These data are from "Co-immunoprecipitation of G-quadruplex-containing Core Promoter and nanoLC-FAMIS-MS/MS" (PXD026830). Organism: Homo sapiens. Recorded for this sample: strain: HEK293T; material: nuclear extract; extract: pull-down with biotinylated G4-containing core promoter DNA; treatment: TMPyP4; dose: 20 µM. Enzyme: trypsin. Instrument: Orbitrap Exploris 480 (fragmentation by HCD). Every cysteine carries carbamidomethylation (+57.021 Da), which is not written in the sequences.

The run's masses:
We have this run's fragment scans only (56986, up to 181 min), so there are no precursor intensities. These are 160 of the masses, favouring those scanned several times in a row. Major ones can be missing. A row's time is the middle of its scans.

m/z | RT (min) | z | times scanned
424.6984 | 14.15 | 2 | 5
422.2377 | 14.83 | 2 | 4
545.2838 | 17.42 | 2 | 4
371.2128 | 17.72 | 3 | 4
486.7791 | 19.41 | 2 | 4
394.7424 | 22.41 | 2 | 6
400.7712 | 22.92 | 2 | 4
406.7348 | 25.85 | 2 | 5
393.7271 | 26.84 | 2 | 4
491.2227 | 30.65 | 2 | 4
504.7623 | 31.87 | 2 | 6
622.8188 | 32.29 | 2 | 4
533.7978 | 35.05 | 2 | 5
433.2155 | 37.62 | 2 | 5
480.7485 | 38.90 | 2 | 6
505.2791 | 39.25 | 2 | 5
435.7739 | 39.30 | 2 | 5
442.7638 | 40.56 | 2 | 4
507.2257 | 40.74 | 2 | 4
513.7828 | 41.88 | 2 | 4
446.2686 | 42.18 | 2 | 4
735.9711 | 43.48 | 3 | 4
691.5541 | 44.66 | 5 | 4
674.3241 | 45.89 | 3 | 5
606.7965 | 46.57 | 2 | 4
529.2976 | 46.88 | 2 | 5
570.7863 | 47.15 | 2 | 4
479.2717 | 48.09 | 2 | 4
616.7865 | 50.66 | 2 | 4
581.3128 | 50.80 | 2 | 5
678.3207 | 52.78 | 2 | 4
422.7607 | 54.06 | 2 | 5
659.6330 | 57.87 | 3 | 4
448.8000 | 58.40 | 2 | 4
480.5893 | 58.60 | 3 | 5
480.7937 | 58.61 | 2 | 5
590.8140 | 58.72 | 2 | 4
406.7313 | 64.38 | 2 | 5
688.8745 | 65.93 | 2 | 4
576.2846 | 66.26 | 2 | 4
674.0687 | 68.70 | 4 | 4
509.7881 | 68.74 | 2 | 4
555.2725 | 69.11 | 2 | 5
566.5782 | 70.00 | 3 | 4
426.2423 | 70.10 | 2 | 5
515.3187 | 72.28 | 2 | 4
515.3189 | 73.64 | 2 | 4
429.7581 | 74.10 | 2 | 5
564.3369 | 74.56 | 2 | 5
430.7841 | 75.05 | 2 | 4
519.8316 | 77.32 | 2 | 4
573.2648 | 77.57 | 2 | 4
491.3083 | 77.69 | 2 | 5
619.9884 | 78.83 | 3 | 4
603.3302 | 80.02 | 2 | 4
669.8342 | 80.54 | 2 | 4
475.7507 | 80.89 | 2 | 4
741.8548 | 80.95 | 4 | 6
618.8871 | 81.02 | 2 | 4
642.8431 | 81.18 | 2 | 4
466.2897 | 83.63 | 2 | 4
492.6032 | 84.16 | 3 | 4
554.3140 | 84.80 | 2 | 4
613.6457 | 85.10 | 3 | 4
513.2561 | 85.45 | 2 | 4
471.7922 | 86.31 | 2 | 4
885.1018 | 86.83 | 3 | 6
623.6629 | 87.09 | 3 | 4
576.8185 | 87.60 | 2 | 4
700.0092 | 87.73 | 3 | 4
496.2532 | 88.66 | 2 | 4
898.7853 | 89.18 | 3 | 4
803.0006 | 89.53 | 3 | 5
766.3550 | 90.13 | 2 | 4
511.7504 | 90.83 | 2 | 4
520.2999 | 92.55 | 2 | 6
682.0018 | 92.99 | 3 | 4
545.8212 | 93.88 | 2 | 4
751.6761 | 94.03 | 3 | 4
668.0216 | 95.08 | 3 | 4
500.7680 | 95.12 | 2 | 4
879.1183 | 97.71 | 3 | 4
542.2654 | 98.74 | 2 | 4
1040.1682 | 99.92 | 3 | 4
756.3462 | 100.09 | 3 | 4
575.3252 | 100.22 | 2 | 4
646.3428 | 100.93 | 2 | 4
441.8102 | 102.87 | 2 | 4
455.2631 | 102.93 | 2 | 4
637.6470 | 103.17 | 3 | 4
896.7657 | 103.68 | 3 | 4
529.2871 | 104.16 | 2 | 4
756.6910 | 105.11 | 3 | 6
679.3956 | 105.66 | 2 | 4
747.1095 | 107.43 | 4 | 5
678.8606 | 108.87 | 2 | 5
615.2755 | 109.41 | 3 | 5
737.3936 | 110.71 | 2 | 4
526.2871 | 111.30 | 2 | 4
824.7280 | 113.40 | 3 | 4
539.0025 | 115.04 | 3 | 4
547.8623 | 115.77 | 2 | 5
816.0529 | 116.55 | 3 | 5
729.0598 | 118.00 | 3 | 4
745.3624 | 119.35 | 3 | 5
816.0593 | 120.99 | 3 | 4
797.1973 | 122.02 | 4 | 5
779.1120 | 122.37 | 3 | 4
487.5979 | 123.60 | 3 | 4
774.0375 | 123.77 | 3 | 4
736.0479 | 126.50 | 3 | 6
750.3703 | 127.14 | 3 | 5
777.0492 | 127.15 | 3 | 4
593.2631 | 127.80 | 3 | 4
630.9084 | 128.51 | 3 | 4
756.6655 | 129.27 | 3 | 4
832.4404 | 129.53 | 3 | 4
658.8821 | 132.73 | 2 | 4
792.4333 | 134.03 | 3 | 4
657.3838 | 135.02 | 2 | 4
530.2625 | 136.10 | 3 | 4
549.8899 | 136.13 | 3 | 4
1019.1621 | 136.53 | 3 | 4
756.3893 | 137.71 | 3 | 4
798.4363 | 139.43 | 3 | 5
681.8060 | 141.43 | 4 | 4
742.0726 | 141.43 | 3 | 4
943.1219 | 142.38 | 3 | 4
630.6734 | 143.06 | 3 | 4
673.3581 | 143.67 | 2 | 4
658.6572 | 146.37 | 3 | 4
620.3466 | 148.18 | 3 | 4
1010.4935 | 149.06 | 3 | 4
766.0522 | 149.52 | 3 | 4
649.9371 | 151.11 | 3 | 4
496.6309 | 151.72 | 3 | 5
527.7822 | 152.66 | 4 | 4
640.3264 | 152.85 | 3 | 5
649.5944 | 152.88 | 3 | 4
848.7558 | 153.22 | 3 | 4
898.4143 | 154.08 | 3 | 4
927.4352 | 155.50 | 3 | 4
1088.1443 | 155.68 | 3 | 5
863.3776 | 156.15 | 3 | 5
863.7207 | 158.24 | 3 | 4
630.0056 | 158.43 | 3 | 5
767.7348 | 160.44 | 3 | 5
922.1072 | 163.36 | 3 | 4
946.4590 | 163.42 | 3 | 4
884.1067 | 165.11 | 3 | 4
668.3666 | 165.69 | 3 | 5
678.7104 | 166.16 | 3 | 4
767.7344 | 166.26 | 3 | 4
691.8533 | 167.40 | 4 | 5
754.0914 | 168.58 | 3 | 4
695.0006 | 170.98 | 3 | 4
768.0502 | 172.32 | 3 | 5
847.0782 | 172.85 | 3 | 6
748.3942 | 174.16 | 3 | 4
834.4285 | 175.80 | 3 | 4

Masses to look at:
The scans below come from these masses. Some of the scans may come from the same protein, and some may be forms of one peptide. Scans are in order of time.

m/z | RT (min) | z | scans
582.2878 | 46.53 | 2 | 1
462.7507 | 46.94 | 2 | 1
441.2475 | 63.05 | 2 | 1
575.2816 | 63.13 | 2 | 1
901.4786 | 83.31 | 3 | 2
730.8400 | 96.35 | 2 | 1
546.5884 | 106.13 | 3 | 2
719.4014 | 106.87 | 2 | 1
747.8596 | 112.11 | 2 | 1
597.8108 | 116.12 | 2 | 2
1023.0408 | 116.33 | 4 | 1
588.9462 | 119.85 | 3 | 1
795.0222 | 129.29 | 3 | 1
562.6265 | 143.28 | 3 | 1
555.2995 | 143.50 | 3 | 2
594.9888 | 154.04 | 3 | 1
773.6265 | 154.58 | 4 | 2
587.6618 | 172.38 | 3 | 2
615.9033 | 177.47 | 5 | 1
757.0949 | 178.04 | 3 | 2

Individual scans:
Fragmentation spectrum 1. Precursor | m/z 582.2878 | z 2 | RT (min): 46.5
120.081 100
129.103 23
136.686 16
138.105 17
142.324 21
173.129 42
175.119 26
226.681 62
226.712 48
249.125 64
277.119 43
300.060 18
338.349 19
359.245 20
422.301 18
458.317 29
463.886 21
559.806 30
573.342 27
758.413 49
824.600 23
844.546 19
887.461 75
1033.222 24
Peak assignments:
  120.081 immonium F
  887.461 y8
  249.125 a2
  758.413 y7
  277.119 b2
  458.317 y4
  573.342 y5
  175.119 y1
  359.245 y3
Peptide call: FEEGQDVLAR
Confidence: near certain, 99%
Protein: Metal-response element-binding transcription factor 2 (MTF2, Q9Y483)

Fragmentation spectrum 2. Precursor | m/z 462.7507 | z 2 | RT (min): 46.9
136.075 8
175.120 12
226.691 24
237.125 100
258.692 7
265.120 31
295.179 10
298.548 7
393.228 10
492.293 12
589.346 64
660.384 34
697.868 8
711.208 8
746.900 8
Peak assignments:
  237.125 a2
  589.346 y5
  660.384 y6
  265.120 b2
  175.120 y1
  492.293 y4
  295.179 y5(2+)
  393.228 y3
  136.075 immonium Y
Peptide call: TYAPVAFR
Confidence: near certain, 99%
Protein: Phosphatidylinositol 4-phosphate 5-kinase type-1 alpha (PIP5K1A, Q99755) (or a close relative)

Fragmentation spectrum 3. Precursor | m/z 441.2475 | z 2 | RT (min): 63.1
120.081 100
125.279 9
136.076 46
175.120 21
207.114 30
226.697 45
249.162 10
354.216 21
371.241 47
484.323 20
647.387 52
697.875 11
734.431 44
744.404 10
Peak assignments:
  120.081 immonium F
  647.387 y5
  371.241 y3
  136.076 immonium Y
  734.431 y6
  207.114 a2
  354.216 y3-NH3
  175.120 y1
  484.323 y4
Peptide call: FSYLPVR
Confidence: near certain, 99%
Protein: F-box/LRR-repeat protein 12 (FBXL12, Q9NXK8)

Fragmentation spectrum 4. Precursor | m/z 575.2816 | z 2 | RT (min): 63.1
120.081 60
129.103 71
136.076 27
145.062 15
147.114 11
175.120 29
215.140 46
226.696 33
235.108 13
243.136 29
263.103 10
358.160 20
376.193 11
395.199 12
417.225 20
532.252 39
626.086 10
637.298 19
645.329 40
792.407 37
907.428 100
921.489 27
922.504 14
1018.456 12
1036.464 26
Peak assignments:
  907.428 y7
  120.081 immonium F
  215.140 a2
  645.329 y5
  532.252 y4
  792.407 y6
  243.136 b2
  175.120 y1
  1036.464 y8
  358.160 b3
  417.225 y3
  235.108 internal-DF-CO
  1018.456 y8-H2O
  263.103 internal-DF
Peptide call: LEDFLDNQR
Confidence: near certain, 99%
Protein: Serine/threonine-protein kinase N2 (PKN2, Q16513)

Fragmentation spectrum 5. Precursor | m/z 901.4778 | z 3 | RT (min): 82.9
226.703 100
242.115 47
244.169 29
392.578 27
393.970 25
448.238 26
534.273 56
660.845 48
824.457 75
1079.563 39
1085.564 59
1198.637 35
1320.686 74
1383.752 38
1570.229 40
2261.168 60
Peak assignments:
  824.457 y8
  1320.686 y14
  1085.564 b11
  534.273 b11-H2O(2+)
  660.845 y14(2+)
  242.115 internal-PGS
  1079.563 y11
  1198.637 b12
  244.169 y2
  448.238 b9-H2O(2+)
Peptide call: KADTTTPTPTAILAPGSPASPPGSLEPK
Confidence: toss-up, 60%
Protein: Bromodomain-containing protein 2 (BRD2, P25440), if the peptide is right

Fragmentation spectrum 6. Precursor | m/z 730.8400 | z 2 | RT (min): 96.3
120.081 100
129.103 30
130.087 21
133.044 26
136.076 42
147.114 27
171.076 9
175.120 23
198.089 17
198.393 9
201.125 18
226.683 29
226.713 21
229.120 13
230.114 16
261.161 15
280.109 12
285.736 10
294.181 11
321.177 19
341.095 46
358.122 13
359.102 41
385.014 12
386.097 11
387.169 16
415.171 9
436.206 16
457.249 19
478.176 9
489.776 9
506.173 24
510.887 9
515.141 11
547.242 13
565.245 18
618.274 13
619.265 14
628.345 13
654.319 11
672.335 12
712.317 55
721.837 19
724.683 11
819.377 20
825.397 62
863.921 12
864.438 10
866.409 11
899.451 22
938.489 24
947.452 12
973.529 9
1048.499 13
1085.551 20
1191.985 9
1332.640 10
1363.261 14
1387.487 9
Peak assignments:
  120.081 immonium F
  825.397 y7
  712.317 y6
  359.102 b3-NH3
  129.103 y1-H2O
  147.114 y1
  133.044 immonium C(cam)
  506.173 b4-NH3
  938.489 y8
  130.087 y1-NH3
  1085.551 y9
  721.837 prec-H2O(2+)
  321.177 y3
  565.245 y5
  198.089 b2-H2O
  436.206 y4
  261.161 internal-FI
  619.265 b5-NH3
  618.274 b5-H2O
  547.242 y5-H2O
  358.122 b3-H2O
  1332.640 y11
Peptide call: QSCFIIFEDSSK
Confidence: near certain, 99%
Protein: Metal-response element-binding transcription factor 2 (MTF2, Q9Y483)

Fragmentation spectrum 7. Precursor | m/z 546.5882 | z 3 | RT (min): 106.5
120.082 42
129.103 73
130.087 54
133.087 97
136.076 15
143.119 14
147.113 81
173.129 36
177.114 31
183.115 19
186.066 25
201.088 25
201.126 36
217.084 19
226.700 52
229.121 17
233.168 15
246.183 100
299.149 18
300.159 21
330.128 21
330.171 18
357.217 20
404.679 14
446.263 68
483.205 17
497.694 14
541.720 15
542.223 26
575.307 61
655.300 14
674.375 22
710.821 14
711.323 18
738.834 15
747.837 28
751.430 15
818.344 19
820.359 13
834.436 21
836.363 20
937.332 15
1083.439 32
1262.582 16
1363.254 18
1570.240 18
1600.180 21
Peak assignments: no ion series assigned
Peptide call: no reliable match

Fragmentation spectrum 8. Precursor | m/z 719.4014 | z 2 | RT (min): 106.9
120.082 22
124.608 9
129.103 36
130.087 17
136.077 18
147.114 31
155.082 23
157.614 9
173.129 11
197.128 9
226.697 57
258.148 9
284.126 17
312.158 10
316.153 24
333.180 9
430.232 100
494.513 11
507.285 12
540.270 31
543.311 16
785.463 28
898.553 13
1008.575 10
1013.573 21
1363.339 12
Peak assignments:
  430.232 y4
  129.103 y1-H2O
  540.270 b5
  147.114 y1
  785.463 y7
  316.153 y3-NH3
  155.082 internal-PG
  1013.573 y9
  284.126 internal-PGE
  130.087 y1-NH3
  543.311 y5
  898.553 y8
  507.285 y9(2+)
  1008.575 b9
  312.158 b3
  197.128 a2
  333.180 y3
  258.148 y2-H2O
Peptide call: (pyro)-QLSLDINKLPGEK
Confidence: near certain, 99%
Protein: Bromodomain-containing protein 2 (BRD2, P25440) (or a close relative)

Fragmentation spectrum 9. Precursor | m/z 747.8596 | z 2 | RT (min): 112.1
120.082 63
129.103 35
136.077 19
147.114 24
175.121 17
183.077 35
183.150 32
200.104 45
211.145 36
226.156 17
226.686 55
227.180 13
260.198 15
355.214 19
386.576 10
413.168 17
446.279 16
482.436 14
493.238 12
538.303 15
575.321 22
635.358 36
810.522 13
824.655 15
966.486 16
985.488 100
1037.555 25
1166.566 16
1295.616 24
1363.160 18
Peak assignments:
  200.104 b2
  183.077 b2-NH3
  129.103 y1-H2O
  147.114 y1
  1295.616 y10
  575.321 y4
  136.077 immonium Y
  1166.566 y9
  446.279 y3
  966.486 y7
  260.198 y2
Peptide call: AQEEADYIEWLK
Confidence: near certain, 99%
Protein: Protein KRI1 homolog (KRI1, Q8N9T8)

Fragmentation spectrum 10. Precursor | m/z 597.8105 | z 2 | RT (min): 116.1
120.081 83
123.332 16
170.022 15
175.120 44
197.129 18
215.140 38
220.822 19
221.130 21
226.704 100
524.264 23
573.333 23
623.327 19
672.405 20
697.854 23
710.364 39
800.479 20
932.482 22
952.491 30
Peak assignments:
  175.120 y1
  710.364 y5
  215.140 a2
  952.491 y7
  524.264 y3
  623.327 y4
Peptide call: ELEISVYWR
Confidence: near certain, 99%
Protein: Serine/threonine-protein kinase N2 (PKN2, Q16513)

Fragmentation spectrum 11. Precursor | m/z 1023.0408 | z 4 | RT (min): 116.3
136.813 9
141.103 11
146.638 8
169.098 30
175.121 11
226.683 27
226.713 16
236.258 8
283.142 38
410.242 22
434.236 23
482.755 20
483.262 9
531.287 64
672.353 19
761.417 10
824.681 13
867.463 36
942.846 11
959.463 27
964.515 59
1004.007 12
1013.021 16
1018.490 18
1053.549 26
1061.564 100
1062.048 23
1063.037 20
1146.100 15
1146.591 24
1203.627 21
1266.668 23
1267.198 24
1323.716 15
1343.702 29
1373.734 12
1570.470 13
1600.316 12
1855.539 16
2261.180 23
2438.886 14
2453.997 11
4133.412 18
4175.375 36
Peak assignments:
  1061.564 y10
  531.287 y10(2+)
  964.515 y9
  283.142 internal-PAN
  867.463 y8
  169.098 internal-PA
  1343.702 y13
  1053.549 b19-NH3(2+)
  434.236 y8(2+)
  1266.668 b23(2+)
  1062.048 b19(2+)
  410.242 internal-PALQ
  482.755 y9(2+)
  672.353 y13(2+)
  1146.100 b21(2+)
  1373.734 b25(2+)
  1004.007 b18-NH3(2+)
  141.103 internal-PA-CO
Peptide call: IRKPSLLYEGFESPTM(ox)ASVPALQLTPANPPPPEVSNPK
Confidence: toss-up, 60%
Protein: Bromodomain-containing protein 2 (BRD2, P25440), if the peptide is right

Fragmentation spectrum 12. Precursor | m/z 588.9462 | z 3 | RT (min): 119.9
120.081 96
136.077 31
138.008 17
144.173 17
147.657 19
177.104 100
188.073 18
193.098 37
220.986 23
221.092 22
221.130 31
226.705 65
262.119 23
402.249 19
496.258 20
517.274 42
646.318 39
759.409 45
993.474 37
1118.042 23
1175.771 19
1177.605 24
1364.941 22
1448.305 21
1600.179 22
Peak assignments:
  177.104 a2
  120.081 immonium F
  759.409 y6
  517.274 y4
  646.318 y5
  993.474 y8
  193.098 internal-GY-CO
  136.077 immonium Y
  262.119 b3
  221.092 internal-GY
  402.249 y3
Peptide call: GFGYVTFSM(ox)LEDVQR
Confidence: very likely, 90%
Protein: RNA-binding protein 28 (RBM28, Q9NW13)

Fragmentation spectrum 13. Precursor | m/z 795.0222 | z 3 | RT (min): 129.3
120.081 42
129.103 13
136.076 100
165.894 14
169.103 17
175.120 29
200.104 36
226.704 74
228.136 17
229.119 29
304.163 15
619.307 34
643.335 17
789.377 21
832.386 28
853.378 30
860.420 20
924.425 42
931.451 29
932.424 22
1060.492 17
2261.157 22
Peak assignments:
  924.425 y8
  200.104 b2
  619.307 y5
  853.378 y7
  931.451 y9-CH4SO
  175.120 y1
  789.377 y7-CH4SO
  860.420 y8-CH4SO
  1060.492 y10-CH4SO
  304.163 y2
Peptide call: AQWEM(ox)GIVQAEEAASM(ox)SVEER
Confidence: very likely, 90%
Protein: Histone-lysine N-methyltransferase NSD2 (NSD2, O96028)

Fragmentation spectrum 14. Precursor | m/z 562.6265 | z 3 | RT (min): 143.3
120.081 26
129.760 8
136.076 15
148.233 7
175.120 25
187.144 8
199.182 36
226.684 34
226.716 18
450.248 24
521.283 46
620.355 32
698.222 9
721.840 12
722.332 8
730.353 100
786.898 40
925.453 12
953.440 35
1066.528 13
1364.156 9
Peak assignments:
  730.353 y12(2+)
  521.283 y4
  786.898 y13(2+)
  199.182 a2
  953.440 b8
  620.355 y5
  120.081 immonium F
  175.120 y1
  450.248 y3
  1066.528 b9
  721.840 y12-NH3(2+)
Peptide call: LLNNAFEELVAFQR with a sodium ion in place of a proton (+21.982 Da); the site is not settled
Confidence: very likely, 90%
Protein: DNA replication licensing factor MCM3 (MCM3, P25205)

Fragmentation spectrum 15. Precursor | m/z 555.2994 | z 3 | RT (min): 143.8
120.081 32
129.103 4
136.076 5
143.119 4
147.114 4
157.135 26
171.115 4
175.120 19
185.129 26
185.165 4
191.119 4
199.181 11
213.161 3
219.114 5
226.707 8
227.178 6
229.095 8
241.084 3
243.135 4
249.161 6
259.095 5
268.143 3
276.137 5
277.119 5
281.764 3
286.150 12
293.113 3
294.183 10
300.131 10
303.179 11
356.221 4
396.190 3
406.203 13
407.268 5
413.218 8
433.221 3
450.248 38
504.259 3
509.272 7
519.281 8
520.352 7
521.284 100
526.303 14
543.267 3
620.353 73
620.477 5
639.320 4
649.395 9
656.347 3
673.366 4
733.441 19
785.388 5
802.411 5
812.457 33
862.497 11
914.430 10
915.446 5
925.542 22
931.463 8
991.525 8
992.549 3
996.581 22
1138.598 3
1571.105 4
Compared with scan 14, this peptide measures about 21.98 Da lighter. Recurring here: scan 14's y1, y3, y4 and y5. Moved by the same mass: scan 14's b8 to 931.463.
Peak assignments:
  521.284 y4
  620.353 y5
  450.248 y3
  120.081 immonium F
  175.120 y1
  733.441 y6
  526.303 b5
  286.150 y2-NH3
  303.179 y2
  199.181 a2
  300.131 internal-NNA
  914.430 b8-NH3
  931.463 b8
  413.218 internal-LNNA
  229.095 internal-NN
  991.525 y8
  509.272 b5-NH3
  227.178 b2
  785.388 b7-NH3
  277.119 internal-FE
  259.095 internal-EE
  276.137 internal-FQ
  802.411 b7
  219.114 internal-AF
  191.119 internal-AF-CO
  185.165 internal-LV-CO
  243.135 internal-EL
  143.119 internal-VA-CO
  171.115 internal-VA
  673.366 b6
  656.347 b6-NH3
  504.259 y4-NH3
  241.084 internal-EE-H2O
  433.221 y3-NH3
  1138.598 y9
  213.161 internal-LV
Peptide call: LLNNAFEELVAFQR
Confidence: near certain, 99%
Protein: DNA replication licensing factor MCM3 (MCM3, P25205)
Likely co-fragmented peptide: IAIYELLFK (2+), giving y1 147.114, b2 185.129, y2 294.183, y3 407.268, y4 520.352, y5 649.395, y6 812.457, y7 925.542, y8 996.581

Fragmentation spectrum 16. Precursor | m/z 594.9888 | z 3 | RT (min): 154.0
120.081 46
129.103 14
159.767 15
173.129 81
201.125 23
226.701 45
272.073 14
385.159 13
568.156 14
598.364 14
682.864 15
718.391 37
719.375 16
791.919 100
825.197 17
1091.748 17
Peak assignments:
  791.919 y14(2+)
  173.129 a2
  120.081 immonium F
  718.391 y13(2+)
  201.125 b2
  682.864 y12(2+)
  598.364 y5
Peptide call: TVFAQFGAVLEVNIPR plus a sodium ion in place of a proton (+21.982 Da), site not determined
Confidence: toss-up, 40%
Protein: RNA-binding protein 28 (RBM28, Q9NW13), if the peptide is right

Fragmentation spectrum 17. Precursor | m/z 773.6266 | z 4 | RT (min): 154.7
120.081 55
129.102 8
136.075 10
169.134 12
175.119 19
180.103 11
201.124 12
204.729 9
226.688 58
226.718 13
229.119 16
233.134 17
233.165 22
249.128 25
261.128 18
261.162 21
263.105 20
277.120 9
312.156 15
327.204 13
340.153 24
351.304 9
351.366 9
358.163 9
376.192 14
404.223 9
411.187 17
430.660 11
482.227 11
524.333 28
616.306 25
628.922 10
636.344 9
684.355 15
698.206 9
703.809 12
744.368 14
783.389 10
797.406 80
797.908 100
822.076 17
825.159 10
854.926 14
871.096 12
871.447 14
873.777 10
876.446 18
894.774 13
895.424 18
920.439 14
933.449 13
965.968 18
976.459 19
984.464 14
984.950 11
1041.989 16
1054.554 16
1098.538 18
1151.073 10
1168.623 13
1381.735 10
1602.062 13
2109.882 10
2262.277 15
Peak assignments:
  797.908 y13(2+) 13C
  797.406 y13(2+)
  120.081 immonium F
  524.333 y4
  263.105 b2
  175.119 y1
  1098.538 y18(2+)
  1041.989 y17(2+)
  684.355 y11(2+)
  984.464 y16(2+)
  376.192 b3
  854.926 y14(2+)
  920.439 y15(2+)
  636.344 b5
Peptide call: FDLLFIM(ox)LDQMDPEQDREISDHVLR
Confidence: near certain, 99%
Protein: DNA replication licensing factor MCM3 (MCM3, P25205)

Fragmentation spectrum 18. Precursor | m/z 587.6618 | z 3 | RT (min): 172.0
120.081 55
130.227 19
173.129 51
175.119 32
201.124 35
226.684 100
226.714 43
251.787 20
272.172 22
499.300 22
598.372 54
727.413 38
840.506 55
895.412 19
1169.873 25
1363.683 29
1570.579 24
Peak assignments:
  840.506 y7
  120.081 immonium F
  598.372 y5
  173.129 a2
  727.413 y6
  201.124 b2
  175.119 y1
  272.172 y2
  499.300 y4
Peptide call: TVFAQFGAVLEVNIPR
Confidence: very likely, 90%
Protein: RNA-binding protein 28 (RBM28, Q9NW13)

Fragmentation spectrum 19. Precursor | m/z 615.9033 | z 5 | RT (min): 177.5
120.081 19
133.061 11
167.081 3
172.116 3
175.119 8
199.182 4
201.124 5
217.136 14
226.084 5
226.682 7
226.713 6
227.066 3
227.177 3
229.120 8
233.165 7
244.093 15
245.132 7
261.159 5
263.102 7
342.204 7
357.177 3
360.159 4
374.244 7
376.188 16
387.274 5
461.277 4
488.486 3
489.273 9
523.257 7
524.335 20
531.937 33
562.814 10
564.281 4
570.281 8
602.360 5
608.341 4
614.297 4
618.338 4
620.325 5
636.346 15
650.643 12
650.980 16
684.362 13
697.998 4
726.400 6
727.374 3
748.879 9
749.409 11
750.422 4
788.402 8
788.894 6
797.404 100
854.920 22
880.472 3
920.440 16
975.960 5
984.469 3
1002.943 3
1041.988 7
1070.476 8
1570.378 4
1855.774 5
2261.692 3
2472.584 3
Relative to scan 17, this peptide measures about 16.00 Da lighter. Shared peaks include that scan's y1, y4, y11(2+), y13(2+), y14(2+), y15(2+), y16(2+) and y17(2+).
Peak assignments:
  797.404 y13(2+)
  531.937 y13(3+)
  854.920 y14(2+)
  524.335 y4
  120.081 immonium F
  376.188 b3
  920.440 y15(2+)
  244.093 internal-DQ
  636.346 b5
  217.136 internal-IM-CO
  684.362 y11(2+)
  562.814 y9(2+)
  489.273 b4
  748.879 y12(2+)
  175.119 y1
  570.281 y14(3+)
  788.402 y13-H2O(2+)
  229.120 internal-DL
  1041.988 y17(2+)
  245.132 internal-IM
  263.102 b2
  342.204 internal-DLL
  233.165 internal-LF-CO
  374.244 internal-LLF
  726.400 y6
  788.894 y13-NH3(2+)
  261.159 internal-LF
  975.960 y16-NH3(2+)
  387.274 y3
  201.124 internal-IS
  620.325 y10(2+)
  360.159 internal-MLD
  461.277 a4
  199.182 internal-LL-CO
  618.338 b5-H2O
  880.472 b7
  227.177 internal-LL
  357.177 internal-LDQ
  984.469 y16(2+)
Peptide call: FDLLFIMLDQMDPEQDREISDHVLR
Confidence: near certain, 99%
Protein: DNA replication licensing factor MCM3 (MCM3, P25205)

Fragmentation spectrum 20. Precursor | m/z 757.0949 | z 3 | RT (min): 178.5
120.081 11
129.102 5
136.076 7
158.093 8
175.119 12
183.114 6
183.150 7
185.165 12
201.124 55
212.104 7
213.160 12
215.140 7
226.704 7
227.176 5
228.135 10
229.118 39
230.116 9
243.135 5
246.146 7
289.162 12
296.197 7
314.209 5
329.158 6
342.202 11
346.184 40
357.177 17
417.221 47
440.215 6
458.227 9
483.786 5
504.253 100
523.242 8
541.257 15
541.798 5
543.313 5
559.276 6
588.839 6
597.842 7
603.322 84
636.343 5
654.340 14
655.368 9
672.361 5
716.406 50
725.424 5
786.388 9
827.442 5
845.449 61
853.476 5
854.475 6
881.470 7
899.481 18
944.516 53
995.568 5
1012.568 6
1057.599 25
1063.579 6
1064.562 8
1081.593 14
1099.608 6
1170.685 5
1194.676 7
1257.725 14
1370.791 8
Peak assignments:
  504.253 y6
  603.322 y7
  845.449 y9
  201.124 a2
  944.516 y10
  716.406 y8
  417.221 y5
  346.184 y4
  229.118 b2
  1057.599 y11
  899.481 b8
  357.177 b3
  541.257 b5-H2O
  1081.593 b10-H2O
  1257.725 y13
  654.340 b6-H2O
  175.119 y1
  213.160 internal-LV
  185.165 internal-LV-CO
  289.162 y3
  342.202 internal-LVE
  228.135 internal-LN
  458.227 b4
  230.116 internal-QT
  1370.791 y14
  158.093 y1-NH3
  881.470 b8-H2O
  212.104 internal-QT-H2O
  296.197 internal-ILS-H2O
  1194.676 b11-H2O
  215.140 internal-TL
  329.158 y4-NH3
  1012.568 b9
  559.276 b5
  440.215 b4-H2O
  1099.608 b10
  243.135 internal-EL
  672.361 b6
  227.176 internal-IL
  827.442 y9-H2O
  1170.685 y12
  314.209 internal-ILS
Peptide call: DLQTTLNILSILVELVSAGGGR
Confidence: near certain, 99%
Protein: Cytosolic carboxypeptidase 1 (AGTPBP1, Q9UPW5)

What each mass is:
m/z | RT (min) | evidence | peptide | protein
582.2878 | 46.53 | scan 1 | FEEGQDVLAR | MTF2
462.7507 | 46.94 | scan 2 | TYAPVAFR | PIP5K1A (or a close relative)
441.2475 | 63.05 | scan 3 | FSYLPVR | FBXL12
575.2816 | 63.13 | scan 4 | LEDFLDNQR | PKN2
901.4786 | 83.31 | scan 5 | KADTTTPTPTAILAPGSPASPPGSLEPK (uncertain) | BRD2, if the peptide is right
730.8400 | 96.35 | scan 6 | QSCFIIFEDSSK | MTF2
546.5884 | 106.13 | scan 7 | unknown | -
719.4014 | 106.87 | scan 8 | (pyro)-QLSLDINKLPGEK | BRD2 (or a close relative)
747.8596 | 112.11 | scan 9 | AQEEADYIEWLK | KRI1
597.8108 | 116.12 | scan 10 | ELEISVYWR | PKN2
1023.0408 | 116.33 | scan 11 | IRKPSLLYEGFESPTM(ox)ASVPALQLTPANPPPPEVSNPK (uncertain) | BRD2, if the peptide is right
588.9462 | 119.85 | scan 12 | GFGYVTFSM(ox)LEDVQR | RBM28
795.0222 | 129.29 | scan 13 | AQWEM(ox)GIVQAEEAASM(ox)SVEER | NSD2
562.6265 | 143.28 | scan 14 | LLNNAFEELVAFQR plus a sodium ion in place of a proton (+21.982 Da), site not determined | MCM3
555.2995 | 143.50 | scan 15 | LLNNAFEELVAFQR | MCM3
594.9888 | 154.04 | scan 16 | TVFAQFGAVLEVNIPR, carrying a sodium ion in place of a proton (+21.982 Da) at an undetermined site (only a guess) | RBM28, if the peptide is right
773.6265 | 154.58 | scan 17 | FDLLFIM(ox)LDQMDPEQDREISDHVLR | MCM3
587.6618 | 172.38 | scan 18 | TVFAQFGAVLEVNIPR | RBM28
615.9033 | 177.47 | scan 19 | FDLLFIMLDQMDPEQDREISDHVLR | MCM3
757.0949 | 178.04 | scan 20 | DLQTTLNILSILVELVSAGGGR | AGTPBP1

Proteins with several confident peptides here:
- Scans 1 and 6: 2 peptides of Metal-response element-binding transcription factor 2 (MTF2, Q9Y483). These scans cover residues 46-55 and 74-85 of its 593 residues.
- Scans 4 and 10: 2 peptides of Serine/threonine-protein kinase N2 (PKN2, Q16513). These scans cover residues 430-438 and 451-459 of its 984 residues.
- Scans 12 and 18: 2 peptides of RNA-binding protein 28 (RBM28, Q9NW13). These scans cover residues 46-60 and 132-147 of its 759 residues. Scan 16 may belong here too.
- Scans 14, 15, 17 and 19: 2 peptides of DNA replication licensing factor MCM3 (MCM3, P25205). These scans cover residues 65-78 and 479-503 of its 808 residues.